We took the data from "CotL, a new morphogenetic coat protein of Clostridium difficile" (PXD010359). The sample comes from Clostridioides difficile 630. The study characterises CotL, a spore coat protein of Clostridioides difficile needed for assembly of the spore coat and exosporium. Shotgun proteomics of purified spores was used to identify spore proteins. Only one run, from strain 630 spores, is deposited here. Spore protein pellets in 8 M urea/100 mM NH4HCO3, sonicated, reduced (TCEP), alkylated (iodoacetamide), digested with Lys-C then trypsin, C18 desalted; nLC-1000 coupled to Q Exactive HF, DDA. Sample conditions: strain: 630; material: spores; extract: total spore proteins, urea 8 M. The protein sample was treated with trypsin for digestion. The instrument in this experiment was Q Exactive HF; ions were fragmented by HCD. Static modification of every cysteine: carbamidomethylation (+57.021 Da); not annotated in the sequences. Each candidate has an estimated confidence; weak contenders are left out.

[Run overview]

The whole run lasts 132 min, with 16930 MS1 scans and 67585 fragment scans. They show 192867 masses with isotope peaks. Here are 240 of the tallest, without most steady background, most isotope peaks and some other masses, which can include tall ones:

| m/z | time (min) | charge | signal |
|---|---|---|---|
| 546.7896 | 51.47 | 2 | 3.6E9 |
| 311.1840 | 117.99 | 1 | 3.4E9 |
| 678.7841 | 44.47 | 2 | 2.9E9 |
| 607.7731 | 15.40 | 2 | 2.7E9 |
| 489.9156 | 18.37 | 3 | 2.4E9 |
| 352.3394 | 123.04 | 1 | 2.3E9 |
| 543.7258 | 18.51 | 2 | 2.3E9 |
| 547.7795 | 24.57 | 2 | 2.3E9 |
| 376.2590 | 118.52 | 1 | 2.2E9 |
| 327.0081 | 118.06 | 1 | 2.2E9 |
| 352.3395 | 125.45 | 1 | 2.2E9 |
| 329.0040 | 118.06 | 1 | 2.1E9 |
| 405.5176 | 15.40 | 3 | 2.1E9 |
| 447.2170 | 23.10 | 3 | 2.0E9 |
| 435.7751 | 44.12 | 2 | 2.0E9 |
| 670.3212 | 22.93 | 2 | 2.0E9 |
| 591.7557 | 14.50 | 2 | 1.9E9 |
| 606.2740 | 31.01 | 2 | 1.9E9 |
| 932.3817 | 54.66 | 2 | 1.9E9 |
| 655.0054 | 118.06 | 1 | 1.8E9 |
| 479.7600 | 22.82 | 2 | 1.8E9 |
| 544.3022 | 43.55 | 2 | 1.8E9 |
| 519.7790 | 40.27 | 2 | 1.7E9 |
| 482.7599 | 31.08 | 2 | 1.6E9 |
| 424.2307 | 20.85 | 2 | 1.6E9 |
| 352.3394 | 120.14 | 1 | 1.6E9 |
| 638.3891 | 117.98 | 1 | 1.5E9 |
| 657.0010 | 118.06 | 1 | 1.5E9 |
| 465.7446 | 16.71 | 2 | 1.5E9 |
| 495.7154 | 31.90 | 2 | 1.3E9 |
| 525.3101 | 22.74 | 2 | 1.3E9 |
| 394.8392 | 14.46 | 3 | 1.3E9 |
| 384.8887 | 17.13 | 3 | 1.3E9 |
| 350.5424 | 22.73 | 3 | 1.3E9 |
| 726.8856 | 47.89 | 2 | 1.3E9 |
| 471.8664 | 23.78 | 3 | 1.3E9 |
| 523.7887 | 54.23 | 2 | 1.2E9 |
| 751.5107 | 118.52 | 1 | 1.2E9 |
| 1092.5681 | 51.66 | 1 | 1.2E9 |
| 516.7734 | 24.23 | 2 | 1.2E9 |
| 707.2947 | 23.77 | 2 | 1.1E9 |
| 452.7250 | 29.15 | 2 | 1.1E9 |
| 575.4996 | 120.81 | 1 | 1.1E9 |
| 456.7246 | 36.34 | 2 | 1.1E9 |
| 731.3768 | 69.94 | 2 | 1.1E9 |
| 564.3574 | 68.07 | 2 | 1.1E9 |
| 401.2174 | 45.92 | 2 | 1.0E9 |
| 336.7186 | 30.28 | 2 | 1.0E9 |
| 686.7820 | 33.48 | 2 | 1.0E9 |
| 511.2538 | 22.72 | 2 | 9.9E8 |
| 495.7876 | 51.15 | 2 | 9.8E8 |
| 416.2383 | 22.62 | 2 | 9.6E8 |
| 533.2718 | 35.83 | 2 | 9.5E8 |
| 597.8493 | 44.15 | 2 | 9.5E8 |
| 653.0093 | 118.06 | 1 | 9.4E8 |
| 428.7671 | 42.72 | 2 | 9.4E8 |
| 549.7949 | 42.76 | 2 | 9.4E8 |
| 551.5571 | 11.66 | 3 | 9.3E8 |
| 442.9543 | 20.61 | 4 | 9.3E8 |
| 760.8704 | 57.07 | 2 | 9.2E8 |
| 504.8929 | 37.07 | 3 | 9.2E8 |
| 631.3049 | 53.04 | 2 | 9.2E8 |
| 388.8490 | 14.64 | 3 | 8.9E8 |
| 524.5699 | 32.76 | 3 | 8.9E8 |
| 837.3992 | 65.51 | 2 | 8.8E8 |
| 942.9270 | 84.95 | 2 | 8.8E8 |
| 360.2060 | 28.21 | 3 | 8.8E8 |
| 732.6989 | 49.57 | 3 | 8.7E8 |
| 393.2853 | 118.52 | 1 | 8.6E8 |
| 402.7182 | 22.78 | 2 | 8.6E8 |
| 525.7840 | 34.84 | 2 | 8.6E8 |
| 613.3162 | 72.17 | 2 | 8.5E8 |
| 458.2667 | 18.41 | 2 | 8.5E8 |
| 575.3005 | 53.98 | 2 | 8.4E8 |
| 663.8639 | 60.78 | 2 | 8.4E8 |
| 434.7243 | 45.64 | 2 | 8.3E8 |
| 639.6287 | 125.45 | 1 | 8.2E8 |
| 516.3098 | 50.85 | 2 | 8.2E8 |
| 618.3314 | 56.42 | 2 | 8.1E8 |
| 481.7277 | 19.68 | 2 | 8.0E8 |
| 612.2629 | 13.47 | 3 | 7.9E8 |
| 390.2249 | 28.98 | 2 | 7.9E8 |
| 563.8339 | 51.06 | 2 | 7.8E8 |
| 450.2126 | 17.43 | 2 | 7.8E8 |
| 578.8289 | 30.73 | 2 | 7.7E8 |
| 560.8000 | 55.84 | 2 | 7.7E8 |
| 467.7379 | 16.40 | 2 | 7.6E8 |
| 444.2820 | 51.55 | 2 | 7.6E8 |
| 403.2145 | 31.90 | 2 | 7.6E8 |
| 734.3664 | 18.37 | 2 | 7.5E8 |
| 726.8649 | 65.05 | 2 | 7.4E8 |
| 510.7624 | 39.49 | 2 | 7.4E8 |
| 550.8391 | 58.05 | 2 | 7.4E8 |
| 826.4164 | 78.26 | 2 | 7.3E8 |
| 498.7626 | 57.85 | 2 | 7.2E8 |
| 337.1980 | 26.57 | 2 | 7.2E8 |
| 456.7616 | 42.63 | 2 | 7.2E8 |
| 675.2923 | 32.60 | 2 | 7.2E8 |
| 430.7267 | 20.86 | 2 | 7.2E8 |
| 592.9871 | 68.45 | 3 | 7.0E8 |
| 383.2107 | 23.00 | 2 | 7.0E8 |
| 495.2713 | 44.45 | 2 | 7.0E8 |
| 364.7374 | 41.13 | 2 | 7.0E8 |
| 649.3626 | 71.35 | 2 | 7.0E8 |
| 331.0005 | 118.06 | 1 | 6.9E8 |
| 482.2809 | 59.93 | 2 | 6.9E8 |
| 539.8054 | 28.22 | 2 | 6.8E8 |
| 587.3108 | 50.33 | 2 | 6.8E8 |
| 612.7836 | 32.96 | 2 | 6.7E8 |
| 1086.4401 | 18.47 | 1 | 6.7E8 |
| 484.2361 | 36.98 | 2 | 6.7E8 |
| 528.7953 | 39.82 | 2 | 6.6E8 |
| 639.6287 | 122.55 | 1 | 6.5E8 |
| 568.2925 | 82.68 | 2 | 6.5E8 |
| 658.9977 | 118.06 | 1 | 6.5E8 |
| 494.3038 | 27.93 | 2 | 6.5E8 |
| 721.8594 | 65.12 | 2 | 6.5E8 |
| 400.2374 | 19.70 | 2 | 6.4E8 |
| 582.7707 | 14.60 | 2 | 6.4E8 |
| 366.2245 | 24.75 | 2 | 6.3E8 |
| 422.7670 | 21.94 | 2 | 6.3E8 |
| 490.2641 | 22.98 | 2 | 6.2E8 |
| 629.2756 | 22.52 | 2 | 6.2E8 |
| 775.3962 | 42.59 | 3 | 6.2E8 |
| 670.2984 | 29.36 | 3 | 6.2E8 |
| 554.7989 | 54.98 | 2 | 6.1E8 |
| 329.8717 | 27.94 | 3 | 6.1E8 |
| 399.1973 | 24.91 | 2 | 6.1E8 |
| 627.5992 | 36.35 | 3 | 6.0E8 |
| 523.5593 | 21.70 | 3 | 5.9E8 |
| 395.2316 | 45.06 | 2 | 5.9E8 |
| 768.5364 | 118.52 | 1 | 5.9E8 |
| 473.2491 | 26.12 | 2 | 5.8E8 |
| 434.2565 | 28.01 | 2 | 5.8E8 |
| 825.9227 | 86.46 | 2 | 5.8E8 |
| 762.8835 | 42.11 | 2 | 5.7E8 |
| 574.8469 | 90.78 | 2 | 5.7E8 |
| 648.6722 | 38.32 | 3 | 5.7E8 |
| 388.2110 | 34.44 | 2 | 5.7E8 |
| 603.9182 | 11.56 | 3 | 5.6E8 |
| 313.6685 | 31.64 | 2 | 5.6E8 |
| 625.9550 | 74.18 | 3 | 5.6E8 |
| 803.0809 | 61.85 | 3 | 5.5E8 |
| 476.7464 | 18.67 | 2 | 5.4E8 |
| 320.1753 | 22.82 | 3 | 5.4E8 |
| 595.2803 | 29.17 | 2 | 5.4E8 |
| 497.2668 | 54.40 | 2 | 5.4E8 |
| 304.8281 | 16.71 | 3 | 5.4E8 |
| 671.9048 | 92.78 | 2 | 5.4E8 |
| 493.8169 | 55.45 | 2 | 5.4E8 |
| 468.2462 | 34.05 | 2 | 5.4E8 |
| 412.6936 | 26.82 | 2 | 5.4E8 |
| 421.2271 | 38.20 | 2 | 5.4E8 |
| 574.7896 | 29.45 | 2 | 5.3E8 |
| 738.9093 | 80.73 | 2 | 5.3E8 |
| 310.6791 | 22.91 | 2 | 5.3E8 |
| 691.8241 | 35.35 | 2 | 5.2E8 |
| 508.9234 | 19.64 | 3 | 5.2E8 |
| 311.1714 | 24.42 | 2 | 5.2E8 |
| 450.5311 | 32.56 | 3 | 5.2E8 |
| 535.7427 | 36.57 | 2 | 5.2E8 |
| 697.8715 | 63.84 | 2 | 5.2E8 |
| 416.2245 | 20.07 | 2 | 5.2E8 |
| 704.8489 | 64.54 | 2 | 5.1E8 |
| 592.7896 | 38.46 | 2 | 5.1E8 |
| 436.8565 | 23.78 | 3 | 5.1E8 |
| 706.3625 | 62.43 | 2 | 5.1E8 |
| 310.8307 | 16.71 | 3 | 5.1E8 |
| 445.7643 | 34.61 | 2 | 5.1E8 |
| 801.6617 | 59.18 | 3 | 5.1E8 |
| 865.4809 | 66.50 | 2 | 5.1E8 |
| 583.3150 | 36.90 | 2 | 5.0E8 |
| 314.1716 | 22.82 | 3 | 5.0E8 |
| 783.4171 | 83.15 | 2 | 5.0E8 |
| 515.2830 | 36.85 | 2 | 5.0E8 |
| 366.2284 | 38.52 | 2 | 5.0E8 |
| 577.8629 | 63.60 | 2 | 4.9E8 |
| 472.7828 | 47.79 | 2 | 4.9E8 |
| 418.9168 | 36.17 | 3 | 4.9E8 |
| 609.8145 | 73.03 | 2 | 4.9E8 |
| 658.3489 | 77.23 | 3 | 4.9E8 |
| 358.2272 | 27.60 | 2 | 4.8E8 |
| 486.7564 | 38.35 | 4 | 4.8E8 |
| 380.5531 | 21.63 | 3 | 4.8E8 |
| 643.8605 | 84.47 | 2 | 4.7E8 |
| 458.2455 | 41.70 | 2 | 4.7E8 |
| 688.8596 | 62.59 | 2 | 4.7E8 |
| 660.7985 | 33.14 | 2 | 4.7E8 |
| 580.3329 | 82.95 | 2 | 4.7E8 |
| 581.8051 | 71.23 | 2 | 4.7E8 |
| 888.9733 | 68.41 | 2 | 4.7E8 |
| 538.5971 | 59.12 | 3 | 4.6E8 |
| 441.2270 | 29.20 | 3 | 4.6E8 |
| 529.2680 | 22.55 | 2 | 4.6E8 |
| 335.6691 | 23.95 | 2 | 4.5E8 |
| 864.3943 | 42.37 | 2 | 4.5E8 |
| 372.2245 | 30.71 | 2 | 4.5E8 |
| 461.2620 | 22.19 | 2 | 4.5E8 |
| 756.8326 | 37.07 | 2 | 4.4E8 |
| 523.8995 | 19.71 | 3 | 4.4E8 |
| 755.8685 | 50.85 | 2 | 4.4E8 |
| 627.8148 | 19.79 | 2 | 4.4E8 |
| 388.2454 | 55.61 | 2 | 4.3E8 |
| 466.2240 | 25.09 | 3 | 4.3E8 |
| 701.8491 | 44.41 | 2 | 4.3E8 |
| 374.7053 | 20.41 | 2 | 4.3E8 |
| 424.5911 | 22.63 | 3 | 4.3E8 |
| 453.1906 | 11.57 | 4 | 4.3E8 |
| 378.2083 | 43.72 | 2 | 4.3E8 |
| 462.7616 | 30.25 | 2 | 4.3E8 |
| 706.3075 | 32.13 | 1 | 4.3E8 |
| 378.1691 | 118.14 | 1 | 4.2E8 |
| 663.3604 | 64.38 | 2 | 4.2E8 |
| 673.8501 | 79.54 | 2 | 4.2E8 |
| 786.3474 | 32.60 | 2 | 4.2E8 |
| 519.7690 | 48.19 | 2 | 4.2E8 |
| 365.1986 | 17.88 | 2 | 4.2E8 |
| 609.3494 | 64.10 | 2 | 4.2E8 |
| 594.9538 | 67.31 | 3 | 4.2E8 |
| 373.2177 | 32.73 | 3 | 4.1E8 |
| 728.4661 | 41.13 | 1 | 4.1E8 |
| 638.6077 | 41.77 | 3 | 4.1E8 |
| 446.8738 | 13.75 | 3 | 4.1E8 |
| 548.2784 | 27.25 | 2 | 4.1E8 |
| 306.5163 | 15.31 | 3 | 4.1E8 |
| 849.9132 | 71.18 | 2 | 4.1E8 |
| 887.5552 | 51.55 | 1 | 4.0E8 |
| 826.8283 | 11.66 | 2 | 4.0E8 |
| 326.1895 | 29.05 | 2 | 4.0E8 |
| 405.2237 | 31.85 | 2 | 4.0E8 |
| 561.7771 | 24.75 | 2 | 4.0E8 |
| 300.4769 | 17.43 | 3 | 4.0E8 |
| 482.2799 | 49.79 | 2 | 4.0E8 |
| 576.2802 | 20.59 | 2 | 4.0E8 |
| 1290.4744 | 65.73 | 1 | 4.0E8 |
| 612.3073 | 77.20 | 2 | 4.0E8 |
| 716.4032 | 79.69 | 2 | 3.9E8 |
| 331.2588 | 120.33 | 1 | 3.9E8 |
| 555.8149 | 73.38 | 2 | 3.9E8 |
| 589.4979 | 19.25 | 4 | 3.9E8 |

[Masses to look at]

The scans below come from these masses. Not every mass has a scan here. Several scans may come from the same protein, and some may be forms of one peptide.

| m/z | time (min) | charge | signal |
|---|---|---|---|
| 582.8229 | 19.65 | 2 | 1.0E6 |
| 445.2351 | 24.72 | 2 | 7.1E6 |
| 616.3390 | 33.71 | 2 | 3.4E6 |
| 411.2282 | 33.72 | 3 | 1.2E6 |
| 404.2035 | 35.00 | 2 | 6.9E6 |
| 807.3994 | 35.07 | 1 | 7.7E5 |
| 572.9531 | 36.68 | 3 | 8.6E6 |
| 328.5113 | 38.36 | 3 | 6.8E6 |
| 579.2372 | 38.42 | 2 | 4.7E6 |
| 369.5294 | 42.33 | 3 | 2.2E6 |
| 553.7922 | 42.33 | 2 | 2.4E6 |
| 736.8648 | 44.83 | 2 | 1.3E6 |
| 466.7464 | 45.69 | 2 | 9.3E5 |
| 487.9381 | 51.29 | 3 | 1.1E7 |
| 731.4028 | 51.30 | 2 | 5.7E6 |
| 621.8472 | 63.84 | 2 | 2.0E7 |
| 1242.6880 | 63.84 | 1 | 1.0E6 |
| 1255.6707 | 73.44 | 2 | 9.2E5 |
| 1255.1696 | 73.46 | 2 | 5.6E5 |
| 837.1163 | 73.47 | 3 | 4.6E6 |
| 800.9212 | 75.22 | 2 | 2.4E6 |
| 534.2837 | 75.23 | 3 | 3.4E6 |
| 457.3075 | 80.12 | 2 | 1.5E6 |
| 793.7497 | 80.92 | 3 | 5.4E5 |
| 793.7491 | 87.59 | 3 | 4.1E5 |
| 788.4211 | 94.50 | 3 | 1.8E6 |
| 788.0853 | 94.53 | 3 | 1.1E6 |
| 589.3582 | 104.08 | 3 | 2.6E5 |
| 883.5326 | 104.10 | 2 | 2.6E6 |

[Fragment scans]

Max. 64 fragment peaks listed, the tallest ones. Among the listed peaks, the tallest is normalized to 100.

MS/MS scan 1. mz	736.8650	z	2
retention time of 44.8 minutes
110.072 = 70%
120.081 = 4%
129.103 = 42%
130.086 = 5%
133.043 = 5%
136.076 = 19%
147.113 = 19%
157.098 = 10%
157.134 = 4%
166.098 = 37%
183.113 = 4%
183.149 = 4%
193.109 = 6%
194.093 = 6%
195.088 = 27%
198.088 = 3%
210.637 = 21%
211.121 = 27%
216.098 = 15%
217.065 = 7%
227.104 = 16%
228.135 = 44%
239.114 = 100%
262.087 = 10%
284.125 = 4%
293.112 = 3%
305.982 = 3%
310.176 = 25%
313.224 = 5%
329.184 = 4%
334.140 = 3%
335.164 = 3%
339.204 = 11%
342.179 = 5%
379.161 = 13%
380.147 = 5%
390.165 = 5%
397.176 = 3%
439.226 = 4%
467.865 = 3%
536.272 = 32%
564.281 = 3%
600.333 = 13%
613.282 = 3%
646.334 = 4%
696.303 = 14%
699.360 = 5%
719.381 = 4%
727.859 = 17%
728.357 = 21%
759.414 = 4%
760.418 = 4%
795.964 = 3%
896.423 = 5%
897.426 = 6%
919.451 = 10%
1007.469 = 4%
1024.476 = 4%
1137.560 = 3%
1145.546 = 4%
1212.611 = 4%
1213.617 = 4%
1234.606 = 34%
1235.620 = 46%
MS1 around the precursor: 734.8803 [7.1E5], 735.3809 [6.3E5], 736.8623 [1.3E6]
Possible identities:
- HTPLQSLCPEYK | 99%
Source protein: cysteine-S-conjugate beta-lyase (CD630_26960, Q183D0)
Peak identities: 147.113 = y1, 310.176 = y2, 439.226 = y3, 536.272 = y4, 696.303 = y5, 896.423 = y7, 1024.476 = y8, 1137.560 = y9, 1234.606 = y10, 239.114 = b2, 129.103 = y1-H2O, 130.086 = y1-NH3, 646.334 = b6-H2O, 759.414 = b7-H2O, 919.451 = b8-H2O, 1145.546 = b10-H2O, 211.121 = a2, 727.859 = prec-H2O^2, 728.357 = prec-NH3^2, 198.088 = int(QS-H2O), 216.098 = int(QS), 227.104 = int(PE), 293.112 = int(EY), 329.184 = int(LQS), 339.204 = int(PLQ), 390.165 = int(PEY), 110.072 = H immonium, 133.043 = C(cam) immonium, 136.076 = Y immonium, 897.426 = y7 iso1

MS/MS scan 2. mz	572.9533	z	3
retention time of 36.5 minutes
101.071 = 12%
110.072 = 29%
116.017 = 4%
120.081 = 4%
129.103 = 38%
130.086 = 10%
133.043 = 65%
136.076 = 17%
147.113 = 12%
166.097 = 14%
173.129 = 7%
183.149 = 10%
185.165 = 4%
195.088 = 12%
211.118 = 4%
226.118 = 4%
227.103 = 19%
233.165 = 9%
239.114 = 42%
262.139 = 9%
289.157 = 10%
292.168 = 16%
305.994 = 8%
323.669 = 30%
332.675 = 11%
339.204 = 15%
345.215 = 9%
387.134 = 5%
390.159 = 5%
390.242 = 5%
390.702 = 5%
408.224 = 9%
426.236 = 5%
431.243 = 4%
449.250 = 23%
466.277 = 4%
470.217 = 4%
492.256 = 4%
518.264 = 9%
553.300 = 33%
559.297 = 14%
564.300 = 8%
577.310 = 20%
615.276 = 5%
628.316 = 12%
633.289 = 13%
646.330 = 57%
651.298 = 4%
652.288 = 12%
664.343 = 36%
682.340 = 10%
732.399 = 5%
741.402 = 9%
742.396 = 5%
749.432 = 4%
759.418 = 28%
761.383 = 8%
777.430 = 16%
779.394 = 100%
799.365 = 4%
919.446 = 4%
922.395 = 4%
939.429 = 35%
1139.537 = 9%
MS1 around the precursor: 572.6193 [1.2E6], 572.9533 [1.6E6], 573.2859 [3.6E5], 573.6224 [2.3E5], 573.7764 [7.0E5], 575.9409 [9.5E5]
Possible identities:
- HTPLQSLCPEYKDK picked at isotope +1 | 99%
Source protein: cysteine-S-conjugate beta-lyase (CD630_26960, Q183D0)
Peak identities: 147.113 = y1, 262.139 = y2, 553.300 = y4, 682.340 = y5, 779.394 = y6, 939.429 = y7, 470.217 = y7^2, 1139.537 = y9, 239.114 = b2, 449.250 = b4, 577.310 = b5, 289.157 = b5^2, 664.343 = b6, 332.675 = b6^2, 777.430 = b7, 129.103 = y1-H2O, 130.086 = y1-NH3, 761.383 = y6-H2O, 922.395 = y7-NH3, 431.243 = b4-H2O, 559.297 = b5-H2O, 646.330 = b6-H2O, 323.669 = b6-H2O^2, 759.418 = b7-H2O, 919.446 = b8-H2O, 211.118 = a2, 749.432 = a7, 227.103 = int(PE), 292.168 = int(YK), 339.204 = int(PLQ), 387.134 = int(CPE), 426.236 = int(PLQS), 518.264 = int(PEYK), 633.289 = int(PEYKD), 101.071 = Q immonium, 110.072 = H immonium, 133.043 = C(cam) immonium, 136.076 = Y immonium

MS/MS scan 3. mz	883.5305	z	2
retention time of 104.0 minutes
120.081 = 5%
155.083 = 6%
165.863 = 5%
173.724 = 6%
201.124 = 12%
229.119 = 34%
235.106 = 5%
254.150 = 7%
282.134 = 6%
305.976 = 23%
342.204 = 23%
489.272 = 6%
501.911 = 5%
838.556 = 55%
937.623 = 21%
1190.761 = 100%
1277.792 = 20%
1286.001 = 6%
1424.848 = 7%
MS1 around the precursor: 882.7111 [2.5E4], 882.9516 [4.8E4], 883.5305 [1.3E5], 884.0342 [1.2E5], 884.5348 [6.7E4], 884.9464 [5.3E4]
Possible identities:
- DIIFSPGVVPAVAILVR | 90%
Source protein: cysteine-S-conjugate beta-lyase (CD630_26960, Q183D0)
Peak identities: 838.556 = y8, 937.623 = y9, 1190.761 = y12, 1277.792 = y13, 1424.848 = y14, 229.119 = b2, 342.204 = b3, 489.272 = b4, 201.124 = a2, 155.083 = int(PG), 235.106 = int(FS), 254.150 = int(PGV), 120.081 = F immonium

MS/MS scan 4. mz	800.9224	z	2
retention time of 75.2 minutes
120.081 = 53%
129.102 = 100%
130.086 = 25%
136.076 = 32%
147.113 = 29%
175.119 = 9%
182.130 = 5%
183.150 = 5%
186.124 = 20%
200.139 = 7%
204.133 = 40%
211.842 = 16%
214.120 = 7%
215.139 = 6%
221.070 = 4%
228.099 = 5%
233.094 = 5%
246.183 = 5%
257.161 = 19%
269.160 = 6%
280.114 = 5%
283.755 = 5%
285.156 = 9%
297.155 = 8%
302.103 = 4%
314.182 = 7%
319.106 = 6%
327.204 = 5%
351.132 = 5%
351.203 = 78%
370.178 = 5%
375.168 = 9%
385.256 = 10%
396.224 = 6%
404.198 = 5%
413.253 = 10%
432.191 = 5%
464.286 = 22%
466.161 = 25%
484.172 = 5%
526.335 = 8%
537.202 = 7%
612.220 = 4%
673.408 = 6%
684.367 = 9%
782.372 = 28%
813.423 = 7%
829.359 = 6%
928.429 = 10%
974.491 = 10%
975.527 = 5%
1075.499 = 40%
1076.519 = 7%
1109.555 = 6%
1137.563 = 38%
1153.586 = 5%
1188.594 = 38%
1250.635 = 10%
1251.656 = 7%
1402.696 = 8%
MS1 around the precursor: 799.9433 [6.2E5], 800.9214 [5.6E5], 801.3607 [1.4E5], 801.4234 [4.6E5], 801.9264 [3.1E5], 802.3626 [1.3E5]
Possible identities:
- KANVLFDEGYIFGK | 99%
Source protein: cysteine-S-conjugate beta-lyase (CD630_26960, Q183D0)
Peak identities: 147.113 = y1, 204.133 = y2, 351.203 = y3, 464.286 = y4, 684.367 = y6, 813.423 = y7, 928.429 = y8, 1075.499 = y9, 1188.594 = y10, 200.139 = b2, 314.182 = b3, 413.253 = b4, 526.335 = b5, 673.408 = b6, 974.491 = b9, 1137.563 = b10, 1250.635 = b11, 129.102 = y1-H2O, 130.086 = y1-NH3, 186.124 = y2-H2O, 182.130 = b2-H2O, 297.155 = b3-NH3, 396.224 = b4-NH3, 385.256 = a4, 1109.555 = a10, 214.120 = int(NV), 285.156 = int(ANV), 327.204 = int(NVL), 120.081 = F immonium, 136.076 = Y immonium

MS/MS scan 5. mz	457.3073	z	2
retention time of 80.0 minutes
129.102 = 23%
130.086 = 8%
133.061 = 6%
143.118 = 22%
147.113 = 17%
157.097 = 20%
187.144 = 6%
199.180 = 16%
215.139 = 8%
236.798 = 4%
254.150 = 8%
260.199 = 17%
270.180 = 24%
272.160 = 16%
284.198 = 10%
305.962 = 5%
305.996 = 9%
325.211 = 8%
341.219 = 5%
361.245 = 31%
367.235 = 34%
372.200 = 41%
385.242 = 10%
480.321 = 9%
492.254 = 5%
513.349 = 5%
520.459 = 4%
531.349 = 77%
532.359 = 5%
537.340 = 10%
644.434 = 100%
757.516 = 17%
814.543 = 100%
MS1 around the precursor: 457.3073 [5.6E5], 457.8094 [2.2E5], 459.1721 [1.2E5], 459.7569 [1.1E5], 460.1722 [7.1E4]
Possible identities:
- VGILGLTIK | 99%
Source protein: Nucleotide phosphodiesterase (CD630_06890, Q189N2)
Peak identities: 147.113 = y1, 260.199 = y2, 361.245 = y3, 531.349 = y5, 644.434 = y6, 757.516 = y7, 814.543 = y8, 157.097 = b2, 270.180 = b3, 130.086 = y1-NH3, 129.102 = a2, 187.144 = int(LT-CO), 215.139 = int(LT), 254.150 = int(GLT-H2O), 272.160 = int(GLT), 284.198 = int(GIL), 341.219 = int(GILG), 385.242 = int(LGLT)

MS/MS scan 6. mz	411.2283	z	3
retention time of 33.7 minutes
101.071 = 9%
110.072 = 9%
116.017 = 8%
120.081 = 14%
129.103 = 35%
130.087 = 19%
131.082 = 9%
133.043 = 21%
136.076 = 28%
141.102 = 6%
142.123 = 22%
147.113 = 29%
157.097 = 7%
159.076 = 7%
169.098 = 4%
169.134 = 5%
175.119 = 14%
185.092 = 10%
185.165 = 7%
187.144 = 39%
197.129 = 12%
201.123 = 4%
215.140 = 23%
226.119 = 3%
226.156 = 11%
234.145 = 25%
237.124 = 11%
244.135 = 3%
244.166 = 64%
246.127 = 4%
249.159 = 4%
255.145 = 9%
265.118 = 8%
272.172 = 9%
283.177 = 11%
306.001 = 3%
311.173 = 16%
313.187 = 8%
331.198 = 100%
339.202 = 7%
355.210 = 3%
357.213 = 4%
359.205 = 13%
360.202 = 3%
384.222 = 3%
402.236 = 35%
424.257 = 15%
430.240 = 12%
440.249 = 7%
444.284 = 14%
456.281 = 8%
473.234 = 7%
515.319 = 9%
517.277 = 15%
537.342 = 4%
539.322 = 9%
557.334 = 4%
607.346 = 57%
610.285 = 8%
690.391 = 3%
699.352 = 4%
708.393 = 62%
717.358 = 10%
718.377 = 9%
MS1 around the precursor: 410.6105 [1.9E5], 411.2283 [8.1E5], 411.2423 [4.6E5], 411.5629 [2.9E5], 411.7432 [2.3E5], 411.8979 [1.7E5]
Possible identities:
- DKIVTCIAPSK | 99%
Source protein: cysteine-S-conjugate beta-lyase (CD630_26960, Q183D0)
Peak identities: 147.113 = y1, 234.145 = y2, 331.198 = y3, 402.236 = y4, 515.319 = y5, 357.213 = b3, 456.281 = b4, 557.334 = b5, 717.358 = b6, 129.103 = y1-H2O, 130.087 = y1-NH3, 313.187 = y3-H2O, 157.097 = y3-H2O^2, 384.222 = y4-H2O, 249.159 = y5-H2O^2, 226.119 = b2-H2O, 339.202 = b3-H2O, 539.322 = b5-H2O, 699.352 = b6-H2O, 133.043 = C(cam) immonium

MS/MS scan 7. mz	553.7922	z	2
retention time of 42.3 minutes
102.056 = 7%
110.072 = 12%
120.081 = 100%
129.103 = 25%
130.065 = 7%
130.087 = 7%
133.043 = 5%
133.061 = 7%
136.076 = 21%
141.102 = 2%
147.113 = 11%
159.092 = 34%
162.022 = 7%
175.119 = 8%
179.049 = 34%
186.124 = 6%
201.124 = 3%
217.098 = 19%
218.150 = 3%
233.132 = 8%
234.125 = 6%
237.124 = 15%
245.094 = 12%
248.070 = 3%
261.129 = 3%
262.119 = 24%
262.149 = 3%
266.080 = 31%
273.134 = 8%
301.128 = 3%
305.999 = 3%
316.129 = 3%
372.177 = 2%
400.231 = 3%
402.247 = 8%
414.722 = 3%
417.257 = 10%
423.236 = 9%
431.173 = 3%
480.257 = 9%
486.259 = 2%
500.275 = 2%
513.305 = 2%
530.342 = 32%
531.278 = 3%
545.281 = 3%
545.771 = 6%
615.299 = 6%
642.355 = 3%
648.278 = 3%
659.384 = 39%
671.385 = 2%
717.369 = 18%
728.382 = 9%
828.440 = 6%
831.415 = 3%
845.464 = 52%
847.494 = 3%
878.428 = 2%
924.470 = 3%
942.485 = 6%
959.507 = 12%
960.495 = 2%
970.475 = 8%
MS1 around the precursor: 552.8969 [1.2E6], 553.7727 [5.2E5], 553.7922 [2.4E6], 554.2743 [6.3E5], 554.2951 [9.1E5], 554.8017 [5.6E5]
Possible identities:
- FNWEINRK | 99%
Source protein: cysteine-S-conjugate beta-lyase (CD630_26960, Q183D0)
Peak identities: 147.113 = y1, 417.257 = y3, 530.342 = y4, 659.384 = y5, 845.464 = y6, 423.236 = y6^2, 959.507 = y7, 480.257 = y7^2, 262.119 = b2, 129.103 = y1-H2O, 130.087 = y1-NH3, 400.231 = y3-NH3, 642.355 = y5-NH3, 828.440 = y6-NH3, 414.722 = y6-NH3^2, 942.485 = y7-NH3, 245.094 = b2-NH3, 431.173 = b3-NH3, 234.125 = a2, 545.281 = prec-NH3^2, 273.134 = int(NW-CO), 301.128 = int(NW), 316.129 = int(WE), 102.056 = E immonium, 120.081 = F immonium, 159.092 = W immonium

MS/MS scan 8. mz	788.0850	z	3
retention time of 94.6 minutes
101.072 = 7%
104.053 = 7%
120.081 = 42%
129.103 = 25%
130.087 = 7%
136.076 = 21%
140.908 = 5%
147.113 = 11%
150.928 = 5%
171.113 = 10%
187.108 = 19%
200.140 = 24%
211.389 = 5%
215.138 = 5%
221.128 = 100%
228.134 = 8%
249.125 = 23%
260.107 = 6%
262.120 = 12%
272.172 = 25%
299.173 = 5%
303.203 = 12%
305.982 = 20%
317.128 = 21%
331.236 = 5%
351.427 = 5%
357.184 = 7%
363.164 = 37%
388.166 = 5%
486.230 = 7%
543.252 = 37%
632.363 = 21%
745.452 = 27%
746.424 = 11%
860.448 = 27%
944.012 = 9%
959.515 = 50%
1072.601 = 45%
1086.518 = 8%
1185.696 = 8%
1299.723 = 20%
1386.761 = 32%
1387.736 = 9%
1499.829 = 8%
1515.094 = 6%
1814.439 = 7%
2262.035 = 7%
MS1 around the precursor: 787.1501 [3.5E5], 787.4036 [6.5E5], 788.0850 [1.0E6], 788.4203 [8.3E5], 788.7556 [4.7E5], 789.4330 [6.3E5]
Possible identities:
- TFNLAGMQLSNIIVNNDELKK | 99%
Source protein: cysteine-S-conjugate beta-lyase (CD630_26960, Q183D0)
Peak identities: 147.113 = y1, 632.363 = y5, 860.448 = y7, 959.515 = y8, 1072.601 = y9, 1185.696 = y10, 1299.723 = y11, 1386.761 = y12, 1499.829 = y13, 944.012 = y17^2, 249.125 = b2, 363.164 = b3, 129.103 = y1-H2O, 130.087 = y1-NH3, 221.128 = a2, 200.140 = int(NL-CO), 228.134 = int(NL), 260.107 = int(MQ), 262.120 = int(FN), 299.173 = int(NLA), 317.128 = int(GMQ), 388.166 = int(AGMQ), 101.072 = Q immonium, 104.053 = M immonium, 120.081 = F immonium

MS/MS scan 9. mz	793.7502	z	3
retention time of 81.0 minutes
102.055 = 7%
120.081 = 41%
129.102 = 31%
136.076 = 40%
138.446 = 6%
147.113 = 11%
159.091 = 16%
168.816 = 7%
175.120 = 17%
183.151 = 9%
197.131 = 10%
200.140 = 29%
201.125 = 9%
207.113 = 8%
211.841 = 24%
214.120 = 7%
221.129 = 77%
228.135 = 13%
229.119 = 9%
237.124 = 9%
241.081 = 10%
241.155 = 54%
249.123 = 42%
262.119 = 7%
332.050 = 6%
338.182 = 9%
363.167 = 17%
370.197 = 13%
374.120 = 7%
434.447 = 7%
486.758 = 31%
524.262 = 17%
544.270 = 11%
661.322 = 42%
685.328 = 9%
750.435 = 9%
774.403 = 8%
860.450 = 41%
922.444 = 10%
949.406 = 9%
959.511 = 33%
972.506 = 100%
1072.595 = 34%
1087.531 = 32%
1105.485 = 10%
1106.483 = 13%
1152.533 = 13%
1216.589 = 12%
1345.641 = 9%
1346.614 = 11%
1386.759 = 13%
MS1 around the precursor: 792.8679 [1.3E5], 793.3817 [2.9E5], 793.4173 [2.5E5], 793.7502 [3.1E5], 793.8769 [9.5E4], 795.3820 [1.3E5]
Possible identities:
- TFNLAGM[+15.9949]QLSNIIVNNDELKK picked at isotope +1 | 90%
Source protein: cysteine-S-conjugate beta-lyase (CD630_26960, Q183D0)
Peak identities: 147.113 = y1, 860.450 = y7, 959.511 = y8, 1072.595 = y9, 1386.759 = y12, 750.435 = y13^2, 249.123 = b2, 363.167 = b3, 129.102 = y1-H2O, 221.129 = a2, 102.055 = E immonium, 120.081 = F immonium

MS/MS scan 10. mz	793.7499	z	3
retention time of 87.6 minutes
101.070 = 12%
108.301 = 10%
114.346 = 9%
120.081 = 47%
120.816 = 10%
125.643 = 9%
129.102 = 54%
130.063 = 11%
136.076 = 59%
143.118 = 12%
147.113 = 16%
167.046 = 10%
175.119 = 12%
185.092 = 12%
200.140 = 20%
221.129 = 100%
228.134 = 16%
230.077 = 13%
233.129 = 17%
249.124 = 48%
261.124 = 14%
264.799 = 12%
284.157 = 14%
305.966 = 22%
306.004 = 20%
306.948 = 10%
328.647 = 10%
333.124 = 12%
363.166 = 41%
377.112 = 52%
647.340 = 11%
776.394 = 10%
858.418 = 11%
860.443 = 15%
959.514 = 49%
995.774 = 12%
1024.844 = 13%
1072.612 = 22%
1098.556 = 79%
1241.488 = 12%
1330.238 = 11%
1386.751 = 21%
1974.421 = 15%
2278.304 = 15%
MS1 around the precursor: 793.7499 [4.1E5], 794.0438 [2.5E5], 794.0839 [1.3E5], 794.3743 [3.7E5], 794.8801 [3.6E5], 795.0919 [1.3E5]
Possible identities:
- TFNLAGM[+15.9949]QLSNIIVNNDELKK picked at isotope +1 | 90%
Source protein: cysteine-S-conjugate beta-lyase (CD630_26960, Q183D0)
Peak identities: 147.113 = y1, 860.443 = y7, 959.514 = y8, 1072.612 = y9, 1386.751 = y12, 249.124 = b2, 363.166 = b3, 129.102 = y1-H2O, 221.129 = a2, 333.124 = int(GM[+15.9949]Q), 101.070 = Q immonium, 120.081 = F immonium

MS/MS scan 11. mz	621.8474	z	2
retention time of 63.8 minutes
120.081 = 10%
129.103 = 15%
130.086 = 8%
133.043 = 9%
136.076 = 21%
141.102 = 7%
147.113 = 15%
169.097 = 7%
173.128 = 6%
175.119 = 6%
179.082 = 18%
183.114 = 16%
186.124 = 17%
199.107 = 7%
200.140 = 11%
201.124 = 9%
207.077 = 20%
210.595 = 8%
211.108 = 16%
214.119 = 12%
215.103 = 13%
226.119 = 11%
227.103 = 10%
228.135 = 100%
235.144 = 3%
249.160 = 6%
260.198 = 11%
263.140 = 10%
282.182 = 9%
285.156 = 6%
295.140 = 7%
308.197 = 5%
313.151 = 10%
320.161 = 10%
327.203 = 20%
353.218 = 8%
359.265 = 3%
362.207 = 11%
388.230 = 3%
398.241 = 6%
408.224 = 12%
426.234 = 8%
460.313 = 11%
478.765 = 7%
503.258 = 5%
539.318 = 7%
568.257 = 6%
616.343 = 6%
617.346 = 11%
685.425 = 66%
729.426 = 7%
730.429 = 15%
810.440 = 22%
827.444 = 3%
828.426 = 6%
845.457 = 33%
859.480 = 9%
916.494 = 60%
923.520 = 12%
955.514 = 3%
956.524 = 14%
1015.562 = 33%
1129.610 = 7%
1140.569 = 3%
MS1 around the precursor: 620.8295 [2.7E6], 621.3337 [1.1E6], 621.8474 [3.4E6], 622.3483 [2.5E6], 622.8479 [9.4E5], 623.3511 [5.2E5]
Possible identities:
- INVACPQSLLK | 99%
Source protein: cysteine-S-conjugate beta-lyase (CD630_26960, Q183D0)
Peak identities: 147.113 = y1, 260.198 = y2, 460.313 = y4, 685.425 = y6, 845.457 = y7, 916.494 = y8, 1015.562 = y9, 1129.610 = y10, 228.135 = b2, 327.203 = b3, 398.241 = b4, 129.103 = y1-H2O, 130.086 = y1-NH3, 827.444 = y7-H2O, 828.426 = y7-NH3, 211.108 = b2-NH3, 200.140 = a2, 173.128 = int(SL-CO), 183.114 = int(SL-H2O), 186.124 = int(NV-CO), 201.124 = int(SL), 214.119 = int(NV), 226.119 = int(PQ), 285.156 = int(NVA), 295.140 = int(PQS-H2O), 313.151 = int(PQS), 426.234 = int(PQSL), 539.318 = int(PQSLL), 133.043 = C(cam) immonium
Likely co-fragmented peptide: VDAPEILDNVR, charge 2, m/z 620.83; its peaks: 175.119 = y1, 215.103 = b2, 388.230 = y3, 503.258 = y4, 616.343 = y5, 729.426 = y6

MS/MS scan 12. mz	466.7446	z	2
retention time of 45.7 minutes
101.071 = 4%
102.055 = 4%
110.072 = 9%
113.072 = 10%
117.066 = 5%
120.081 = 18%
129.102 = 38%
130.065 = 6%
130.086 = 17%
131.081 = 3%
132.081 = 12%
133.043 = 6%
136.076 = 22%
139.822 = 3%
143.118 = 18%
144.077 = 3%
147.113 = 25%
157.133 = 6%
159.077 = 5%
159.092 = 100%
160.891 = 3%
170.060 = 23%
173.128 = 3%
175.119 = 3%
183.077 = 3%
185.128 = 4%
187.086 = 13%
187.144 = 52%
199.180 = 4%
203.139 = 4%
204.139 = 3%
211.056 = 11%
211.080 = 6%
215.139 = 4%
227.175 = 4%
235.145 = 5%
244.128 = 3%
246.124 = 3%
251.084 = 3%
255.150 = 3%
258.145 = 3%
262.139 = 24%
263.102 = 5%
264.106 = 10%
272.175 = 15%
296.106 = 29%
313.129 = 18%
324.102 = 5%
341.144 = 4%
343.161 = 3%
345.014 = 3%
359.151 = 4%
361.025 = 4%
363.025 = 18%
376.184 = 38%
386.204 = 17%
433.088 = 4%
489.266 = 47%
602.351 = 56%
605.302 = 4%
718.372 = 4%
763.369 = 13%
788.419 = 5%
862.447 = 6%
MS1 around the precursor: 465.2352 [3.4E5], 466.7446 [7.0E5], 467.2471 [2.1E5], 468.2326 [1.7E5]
Possible identities:
- GSWIINDK | 98%
Source protein: Nucleotide phosphodiesterase (CD630_06890, Q189N2)
Peak identities: 147.113 = y1, 262.139 = y2, 376.184 = y3, 489.266 = y4, 602.351 = y5, 788.419 = y6, 129.102 = y1-H2O, 130.086 = y1-NH3, 244.128 = y2-H2O, 359.151 = y3-NH3, 386.204 = y6-NH3^2, 313.129 = b3-H2O, 117.066 = a2, 199.180 = int(II-CO), 227.175 = int(II), 343.161 = int(IND), 159.092 = W immonium

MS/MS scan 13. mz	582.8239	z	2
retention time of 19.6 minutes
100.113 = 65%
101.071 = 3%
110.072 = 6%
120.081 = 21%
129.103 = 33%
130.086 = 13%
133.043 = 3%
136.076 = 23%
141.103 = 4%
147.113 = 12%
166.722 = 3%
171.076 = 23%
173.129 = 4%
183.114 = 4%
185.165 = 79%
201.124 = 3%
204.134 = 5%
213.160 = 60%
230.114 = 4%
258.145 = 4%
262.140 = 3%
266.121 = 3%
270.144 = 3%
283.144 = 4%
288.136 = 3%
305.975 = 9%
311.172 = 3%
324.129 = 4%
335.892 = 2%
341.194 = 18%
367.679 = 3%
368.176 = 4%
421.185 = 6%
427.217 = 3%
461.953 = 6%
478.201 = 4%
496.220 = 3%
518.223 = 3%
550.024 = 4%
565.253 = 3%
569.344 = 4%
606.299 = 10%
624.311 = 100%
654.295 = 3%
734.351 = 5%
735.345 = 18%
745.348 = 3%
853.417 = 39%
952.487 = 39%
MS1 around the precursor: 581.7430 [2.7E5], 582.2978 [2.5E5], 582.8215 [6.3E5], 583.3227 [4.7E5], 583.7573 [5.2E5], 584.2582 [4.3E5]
Possible identities:
- VIVTQPGEHGK | 90%
Source protein: Nucleotide phosphodiesterase (CD630_06890, Q189N2)
Peak identities: 147.113 = y1, 204.134 = y2, 341.194 = y3, 624.311 = y6, 853.417 = y8, 427.217 = y8^2, 952.487 = y9, 213.160 = b2, 129.103 = y1-H2O, 130.086 = y1-NH3, 606.299 = y6-H2O, 735.345 = y7-NH3, 368.176 = y7-NH3^2, 185.165 = a2, 173.129 = int(VT-CO), 183.114 = int(VT-H2O), 201.124 = int(VT), 230.114 = int(TQ), 324.129 = int(GEH), 421.185 = int(PGEH), 478.201 = int(PGEHG), 101.071 = Q immonium, 110.072 = H immonium

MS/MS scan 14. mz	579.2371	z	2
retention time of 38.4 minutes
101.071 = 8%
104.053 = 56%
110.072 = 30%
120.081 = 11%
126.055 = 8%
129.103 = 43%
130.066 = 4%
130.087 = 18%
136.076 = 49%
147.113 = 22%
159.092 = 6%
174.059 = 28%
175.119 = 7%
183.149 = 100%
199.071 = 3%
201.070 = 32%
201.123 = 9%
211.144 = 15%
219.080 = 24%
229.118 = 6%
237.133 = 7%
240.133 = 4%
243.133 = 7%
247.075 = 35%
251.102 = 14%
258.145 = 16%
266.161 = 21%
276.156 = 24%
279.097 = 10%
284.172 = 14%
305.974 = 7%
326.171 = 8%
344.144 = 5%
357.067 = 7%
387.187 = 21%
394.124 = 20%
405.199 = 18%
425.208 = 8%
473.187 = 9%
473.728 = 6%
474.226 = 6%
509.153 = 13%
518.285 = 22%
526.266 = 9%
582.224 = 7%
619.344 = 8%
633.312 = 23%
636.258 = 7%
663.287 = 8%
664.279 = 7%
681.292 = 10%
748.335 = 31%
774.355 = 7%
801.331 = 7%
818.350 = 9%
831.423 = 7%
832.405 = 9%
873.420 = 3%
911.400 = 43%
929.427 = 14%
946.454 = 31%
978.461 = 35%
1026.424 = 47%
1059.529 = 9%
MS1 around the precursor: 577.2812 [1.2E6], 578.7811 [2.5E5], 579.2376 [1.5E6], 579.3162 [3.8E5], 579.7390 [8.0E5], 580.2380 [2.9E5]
Possible identities:
- MDYDDLEEK | 99%
Source protein: cysteine-S-conjugate beta-lyase (CD630_26960, Q183D0)
Peak identities: 147.113 = y1, 276.156 = y2, 405.199 = y3, 518.285 = y4, 633.312 = y5, 748.335 = y6, 911.400 = y7, 1026.424 = y8, 247.075 = b2, 129.103 = y1-H2O, 130.087 = y1-NH3, 258.145 = y2-H2O, 387.187 = y3-H2O, 219.080 = a2, 201.123 = int(DL-CO), 229.118 = int(DL), 243.133 = int(LE), 251.102 = int(DY-CO), 279.097 = int(DY), 344.144 = int(DDL), 394.124 = int(DYD), 473.187 = int(DDLE), 509.153 = int(DYDD), 104.053 = M immonium, 136.076 = Y immonium

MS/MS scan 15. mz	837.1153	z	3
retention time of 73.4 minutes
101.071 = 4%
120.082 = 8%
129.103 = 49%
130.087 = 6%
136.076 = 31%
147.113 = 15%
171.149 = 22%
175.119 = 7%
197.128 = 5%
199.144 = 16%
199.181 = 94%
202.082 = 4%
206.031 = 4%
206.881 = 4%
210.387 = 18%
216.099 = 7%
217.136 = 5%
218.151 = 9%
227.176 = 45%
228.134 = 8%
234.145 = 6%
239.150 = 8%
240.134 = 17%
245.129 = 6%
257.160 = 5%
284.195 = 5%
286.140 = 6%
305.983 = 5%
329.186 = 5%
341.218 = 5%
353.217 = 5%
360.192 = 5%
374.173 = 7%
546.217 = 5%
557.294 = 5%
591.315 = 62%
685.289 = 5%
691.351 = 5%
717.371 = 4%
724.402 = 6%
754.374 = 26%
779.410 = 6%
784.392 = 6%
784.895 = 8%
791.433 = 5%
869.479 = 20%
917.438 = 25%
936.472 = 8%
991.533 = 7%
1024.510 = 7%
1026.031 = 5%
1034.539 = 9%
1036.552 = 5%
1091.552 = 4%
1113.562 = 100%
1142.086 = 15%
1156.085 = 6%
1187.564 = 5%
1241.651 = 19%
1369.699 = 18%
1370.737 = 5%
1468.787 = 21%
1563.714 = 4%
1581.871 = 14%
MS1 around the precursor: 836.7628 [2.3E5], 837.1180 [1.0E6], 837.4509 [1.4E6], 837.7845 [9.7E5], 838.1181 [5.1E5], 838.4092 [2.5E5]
Possible identities:
- ILTNSNEGVIVQKPVYYPFEAK | 99%
Source protein: cysteine-S-conjugate beta-lyase (CD630_26960, Q183D0)
Peak identities: 147.113 = y1, 218.151 = y2, 591.315 = y5, 754.374 = y6, 917.438 = y7, 1113.562 = y9, 557.294 = y9^2, 1241.651 = y10, 1369.699 = y11, 1468.787 = y12, 1581.871 = y13, 791.433 = y13^2, 869.479 = y15^2, 1034.539 = y18^2, 1091.552 = y19^2, 1142.086 = y20^2, 227.176 = b2, 129.103 = y1-H2O, 130.087 = y1-NH3, 329.186 = y3-H2O, 1026.031 = y18-NH3^2, 199.181 = a2, 197.128 = int(PV), 202.082 = int(NS), 216.099 = int(TN), 217.136 = int(PF-CO), 228.134 = int(VQ), 245.129 = int(PF), 257.160 = int(QK), 286.140 = int(EGV), 341.218 = int(IVQ), 360.192 = int(PVY), 374.173 = int(PFE), 101.071 = Q immonium, 120.082 = F immonium, 136.076 = Y immonium

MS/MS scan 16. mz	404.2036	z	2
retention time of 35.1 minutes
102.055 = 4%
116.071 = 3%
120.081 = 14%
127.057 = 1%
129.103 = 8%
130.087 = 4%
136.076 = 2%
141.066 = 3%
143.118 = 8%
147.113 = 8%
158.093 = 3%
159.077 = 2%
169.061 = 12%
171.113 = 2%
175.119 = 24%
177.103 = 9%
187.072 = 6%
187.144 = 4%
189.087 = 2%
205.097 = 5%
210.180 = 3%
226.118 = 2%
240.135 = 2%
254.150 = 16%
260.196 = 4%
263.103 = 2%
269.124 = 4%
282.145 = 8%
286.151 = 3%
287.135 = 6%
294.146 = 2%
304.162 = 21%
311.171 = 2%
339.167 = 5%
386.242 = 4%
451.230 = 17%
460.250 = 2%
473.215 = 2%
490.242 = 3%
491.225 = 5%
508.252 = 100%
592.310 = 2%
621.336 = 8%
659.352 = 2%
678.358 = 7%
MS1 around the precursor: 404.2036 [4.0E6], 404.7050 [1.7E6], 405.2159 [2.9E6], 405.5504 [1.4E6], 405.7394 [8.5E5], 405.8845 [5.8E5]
Possible identities:
- EGIGFER | 99%
Source protein: cysteine-S-conjugate beta-lyase (CD630_26960, Q183D0)
Peak identities: 175.119 = y1, 304.162 = y2, 451.230 = y3, 508.252 = y4, 621.336 = y5, 311.171 = y5^2, 678.358 = y6, 187.072 = b2, 158.093 = y1-NH3, 286.151 = y2-H2O, 287.135 = y2-NH3, 490.242 = y4-H2O, 491.225 = y4-NH3, 169.061 = b2-H2O, 282.145 = b3-H2O, 339.167 = b4-H2O, 102.055 = a1, 159.077 = a2, 143.118 = int(GI-CO), 171.113 = int(GI), 177.103 = int(GF-CO), 205.097 = int(GF), 120.081 = F immonium

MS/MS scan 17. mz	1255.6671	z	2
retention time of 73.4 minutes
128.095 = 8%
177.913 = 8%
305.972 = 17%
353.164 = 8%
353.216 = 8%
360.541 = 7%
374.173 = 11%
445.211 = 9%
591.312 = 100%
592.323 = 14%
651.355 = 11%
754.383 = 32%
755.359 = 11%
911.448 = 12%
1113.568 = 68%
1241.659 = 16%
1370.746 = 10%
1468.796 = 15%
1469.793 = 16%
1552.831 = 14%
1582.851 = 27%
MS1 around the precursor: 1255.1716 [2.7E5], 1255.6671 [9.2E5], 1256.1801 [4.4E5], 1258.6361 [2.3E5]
Possible identities:
- ILTNSNEGVIVQKPVYYPFEAK picked at isotope +1 | 35%
- ILTNSN[+0.9840]EGVIVQKPVYYPFEAK | 10%
- ILTNSNEGVIVQ[+0.9840]KPVYYPFEAK | 5%
- ILTN[+0.9840]SNEGVIVQKPVYYPFEAK | 5%
- another sequence or form | 45%
The 1 Da shift has two readings: isotope or deamidation.
Source protein: cysteine-S-conjugate beta-lyase (CD630_26960, Q183D0), if the peptide is right
Peak identities (top candidate): 591.312 = y5, 754.383 = y6, 1113.568 = y9, 1241.659 = y10, 1468.796 = y12, 755.359 = b7-NH3, 911.448 = b9-NH3, 374.173 = int(PFE), 445.211 = int(PFEA), 1469.793 = y12 iso1

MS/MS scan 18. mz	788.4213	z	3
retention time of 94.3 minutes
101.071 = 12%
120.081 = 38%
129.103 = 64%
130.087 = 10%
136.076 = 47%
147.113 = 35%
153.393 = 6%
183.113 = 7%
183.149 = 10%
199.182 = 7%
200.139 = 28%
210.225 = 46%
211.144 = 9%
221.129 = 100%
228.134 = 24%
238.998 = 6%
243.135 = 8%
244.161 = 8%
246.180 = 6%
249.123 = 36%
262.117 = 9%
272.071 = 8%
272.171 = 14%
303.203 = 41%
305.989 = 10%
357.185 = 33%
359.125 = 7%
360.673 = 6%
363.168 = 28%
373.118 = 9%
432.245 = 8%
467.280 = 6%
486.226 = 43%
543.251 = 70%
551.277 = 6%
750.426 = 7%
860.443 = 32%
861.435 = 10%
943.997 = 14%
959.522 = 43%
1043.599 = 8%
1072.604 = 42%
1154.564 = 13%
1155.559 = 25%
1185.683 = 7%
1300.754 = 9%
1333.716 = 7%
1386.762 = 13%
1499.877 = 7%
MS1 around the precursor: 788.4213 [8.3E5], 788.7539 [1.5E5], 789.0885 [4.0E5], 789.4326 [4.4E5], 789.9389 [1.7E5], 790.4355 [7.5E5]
Possible identities:
- TFNLAGMQLSNIIVNNDELKK picked at isotope +1 | 99%
Source protein: cysteine-S-conjugate beta-lyase (CD630_26960, Q183D0)
Peak identities: 147.113 = y1, 860.443 = y7, 959.522 = y8, 1072.604 = y9, 1185.683 = y10, 1386.762 = y12, 750.426 = y13^2, 943.997 = y17^2, 249.123 = b2, 363.168 = b3, 129.103 = y1-H2O, 130.087 = y1-NH3, 221.129 = a2, 101.071 = Q immonium, 120.081 = F immonium

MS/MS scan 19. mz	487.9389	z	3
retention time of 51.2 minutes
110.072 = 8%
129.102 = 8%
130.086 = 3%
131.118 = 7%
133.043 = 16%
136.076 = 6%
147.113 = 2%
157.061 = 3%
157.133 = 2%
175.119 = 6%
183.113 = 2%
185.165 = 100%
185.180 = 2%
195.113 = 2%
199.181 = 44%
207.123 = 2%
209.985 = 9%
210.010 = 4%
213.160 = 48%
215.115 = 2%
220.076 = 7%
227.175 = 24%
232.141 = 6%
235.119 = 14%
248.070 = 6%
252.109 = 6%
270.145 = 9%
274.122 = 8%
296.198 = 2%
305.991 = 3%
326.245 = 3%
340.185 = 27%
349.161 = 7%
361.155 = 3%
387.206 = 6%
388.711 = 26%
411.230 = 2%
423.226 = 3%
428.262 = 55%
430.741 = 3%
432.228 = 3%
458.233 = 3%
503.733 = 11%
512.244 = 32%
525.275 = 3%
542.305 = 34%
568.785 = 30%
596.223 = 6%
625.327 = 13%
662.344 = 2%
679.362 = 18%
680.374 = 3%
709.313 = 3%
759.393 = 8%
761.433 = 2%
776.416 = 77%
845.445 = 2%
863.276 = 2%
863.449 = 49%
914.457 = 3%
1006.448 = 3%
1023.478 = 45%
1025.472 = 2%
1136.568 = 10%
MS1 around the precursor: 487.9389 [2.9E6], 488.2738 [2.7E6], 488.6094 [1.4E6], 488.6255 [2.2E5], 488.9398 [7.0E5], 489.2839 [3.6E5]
Possible identities:
- VLILCSPHNPVGR | 99%
Source protein: cysteine-S-conjugate beta-lyase (CD630_26960, Q183D0)
Peak identities: 175.119 = y1, 232.141 = y2, 428.262 = y4, 542.305 = y5, 679.362 = y6, 340.185 = y6^2, 776.416 = y7, 388.711 = y7^2, 863.449 = y8, 432.228 = y8^2, 1023.478 = y9, 512.244 = y9^2, 1136.568 = y10, 568.785 = y10^2, 625.327 = y11^2, 213.160 = b2, 326.245 = b3, 215.115 = y2-NH3, 411.230 = y4-NH3, 525.275 = y5-NH3, 662.344 = y6-NH3, 759.393 = y7-NH3, 845.445 = y8-H2O, 423.226 = y8-H2O^2, 1006.448 = y9-NH3, 503.733 = y9-NH3^2, 185.165 = a2, 199.181 = int(LI-CO), 207.123 = int(PH-CO), 220.076 = int(CS-CO), 227.175 = int(LI), 235.119 = int(PH), 248.070 = int(CS), 252.109 = int(HN), 274.122 = int(LC), 349.161 = int(PHN), 361.155 = int(LCS), 387.206 = int(ILC), 110.072 = H immonium, 133.043 = C(cam) immonium

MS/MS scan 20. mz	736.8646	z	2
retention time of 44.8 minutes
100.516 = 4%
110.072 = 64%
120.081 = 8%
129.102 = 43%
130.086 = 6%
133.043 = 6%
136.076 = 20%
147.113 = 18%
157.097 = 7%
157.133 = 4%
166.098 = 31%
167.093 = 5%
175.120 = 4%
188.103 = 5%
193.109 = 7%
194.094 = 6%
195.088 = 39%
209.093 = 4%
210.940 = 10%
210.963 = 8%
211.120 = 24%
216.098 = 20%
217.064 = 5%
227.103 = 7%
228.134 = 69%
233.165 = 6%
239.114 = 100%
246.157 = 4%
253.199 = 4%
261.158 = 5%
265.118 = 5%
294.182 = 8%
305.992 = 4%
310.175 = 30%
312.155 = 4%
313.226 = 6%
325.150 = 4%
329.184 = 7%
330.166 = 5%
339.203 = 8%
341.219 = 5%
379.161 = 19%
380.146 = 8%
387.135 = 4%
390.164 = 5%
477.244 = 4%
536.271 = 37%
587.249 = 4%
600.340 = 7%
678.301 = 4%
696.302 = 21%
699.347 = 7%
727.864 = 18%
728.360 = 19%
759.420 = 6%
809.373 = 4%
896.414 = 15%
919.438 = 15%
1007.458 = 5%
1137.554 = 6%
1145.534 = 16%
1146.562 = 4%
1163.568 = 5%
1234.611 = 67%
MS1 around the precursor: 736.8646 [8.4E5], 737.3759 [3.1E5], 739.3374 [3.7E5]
The same precursor as scan 1 and at about the same time. Recurring here: scan 1's b2, y1, y2, y4, y5, y7, y9 and y10.
Possible identities:
- HTPLQSLCPEYK | 99%
Source protein: cysteine-S-conjugate beta-lyase (CD630_26960, Q183D0)
Peak identities: 147.113 = y1, 310.175 = y2, 536.271 = y4, 696.302 = y5, 809.373 = y6, 896.414 = y7, 1137.554 = y9, 1234.611 = y10, 239.114 = b2, 1163.568 = b10, 129.102 = y1-H2O, 130.086 = y1-NH3, 678.301 = y5-H2O, 1007.458 = y8-NH3, 759.420 = b7-H2O, 919.438 = b8-H2O, 1145.534 = b10-H2O, 211.120 = a2, 727.864 = prec-H2O^2, 728.360 = prec-NH3^2, 188.103 = int(QS-CO), 209.093 = int(PE-H2O), 216.098 = int(QS), 227.103 = int(PE), 329.184 = int(LQS), 339.203 = int(PLQ), 387.135 = int(CPE), 390.164 = int(PEY), 699.347 = int(PLQSLC), 110.072 = H immonium, 133.043 = C(cam) immonium, 136.076 = Y immonium

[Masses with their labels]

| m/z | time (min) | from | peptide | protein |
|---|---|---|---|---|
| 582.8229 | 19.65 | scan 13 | VIVTQPGEHGK | Nucleotide phosphodiesterase (Q189N2) |
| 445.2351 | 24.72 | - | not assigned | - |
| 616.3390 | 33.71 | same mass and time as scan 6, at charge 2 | DKIVTCIAPSK | cysteine-S-conjugate beta-lyase (Q183D0) |
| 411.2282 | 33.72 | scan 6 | DKIVTCIAPSK | cysteine-S-conjugate beta-lyase (Q183D0) |
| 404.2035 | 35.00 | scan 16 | EGIGFER | cysteine-S-conjugate beta-lyase (Q183D0) |
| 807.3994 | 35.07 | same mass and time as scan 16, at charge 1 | EGIGFER | cysteine-S-conjugate beta-lyase (Q183D0) |
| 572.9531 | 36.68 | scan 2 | HTPLQSLCPEYKDK picked at isotope +1 | cysteine-S-conjugate beta-lyase (Q183D0) |
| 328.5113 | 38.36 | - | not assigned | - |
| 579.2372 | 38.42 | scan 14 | MDYDDLEEK | cysteine-S-conjugate beta-lyase (Q183D0) |
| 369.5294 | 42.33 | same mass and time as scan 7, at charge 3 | FNWEINRK | cysteine-S-conjugate beta-lyase (Q183D0) |
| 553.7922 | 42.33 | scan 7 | FNWEINRK | cysteine-S-conjugate beta-lyase (Q183D0) |
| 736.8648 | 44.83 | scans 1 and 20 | HTPLQSLCPEYK | cysteine-S-conjugate beta-lyase (Q183D0) |
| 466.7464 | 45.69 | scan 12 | GSWIINDK | Nucleotide phosphodiesterase (Q189N2) |
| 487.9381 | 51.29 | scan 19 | VLILCSPHNPVGR | cysteine-S-conjugate beta-lyase (Q183D0) |
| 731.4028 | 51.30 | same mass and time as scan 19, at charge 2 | VLILCSPHNPVGR | cysteine-S-conjugate beta-lyase (Q183D0) |
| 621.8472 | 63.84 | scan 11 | INVACPQSLLK | cysteine-S-conjugate beta-lyase (Q183D0) |
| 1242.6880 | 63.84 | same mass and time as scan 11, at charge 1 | INVACPQSLLK | cysteine-S-conjugate beta-lyase (Q183D0) |
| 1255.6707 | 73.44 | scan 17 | ILTNSNEGVIVQKPVYYPFEAK picked at isotope +1 (only a guess) | cysteine-S-conjugate beta-lyase (Q183D0), if the peptide is right |
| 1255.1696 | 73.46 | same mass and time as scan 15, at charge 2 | ILTNSNEGVIVQKPVYYPFEAK | cysteine-S-conjugate beta-lyase (Q183D0) |
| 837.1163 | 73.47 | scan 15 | ILTNSNEGVIVQKPVYYPFEAK | cysteine-S-conjugate beta-lyase (Q183D0) |
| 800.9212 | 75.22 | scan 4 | KANVLFDEGYIFGK | cysteine-S-conjugate beta-lyase (Q183D0) |
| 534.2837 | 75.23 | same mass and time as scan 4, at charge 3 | KANVLFDEGYIFGK | cysteine-S-conjugate beta-lyase (Q183D0) |
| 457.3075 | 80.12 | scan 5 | VGILGLTIK | Nucleotide phosphodiesterase (Q189N2) |
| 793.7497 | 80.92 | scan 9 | TFNLAGM[+15.9949]QLSNIIVNNDELKK picked at isotope +1 | cysteine-S-conjugate beta-lyase (Q183D0) |
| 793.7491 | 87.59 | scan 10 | TFNLAGM[+15.9949]QLSNIIVNNDELKK picked at isotope +1 | cysteine-S-conjugate beta-lyase (Q183D0) |
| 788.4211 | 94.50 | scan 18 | TFNLAGMQLSNIIVNNDELKK picked at isotope +1 | cysteine-S-conjugate beta-lyase (Q183D0) |
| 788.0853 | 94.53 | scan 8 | TFNLAGMQLSNIIVNNDELKK | cysteine-S-conjugate beta-lyase (Q183D0) |
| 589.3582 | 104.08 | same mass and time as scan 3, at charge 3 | DIIFSPGVVPAVAILVR | cysteine-S-conjugate beta-lyase (Q183D0) |
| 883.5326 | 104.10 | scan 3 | DIIFSPGVVPAVAILVR | cysteine-S-conjugate beta-lyase (Q183D0) |

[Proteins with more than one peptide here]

- Scans 1, 2, 3, 4, 6, 7, 8, 9, 10, 11, 14, 15, 16, 18, 19 and 20: 12 peptides of cysteine-S-conjugate beta-lyase (CD630_26960, Q183D0). These scans cover residues 85-131, 153-161, 169-181, 218-261 and 352-383 of its 396 residues. Scan 17 may belong here too.
- Scans 5, 12 and 13: 3 peptides of Nucleotide phosphodiesterase (CD630_06890, Q189N2). These scans cover residues 187-195, 602-612 and 626-633 of its 641 residues.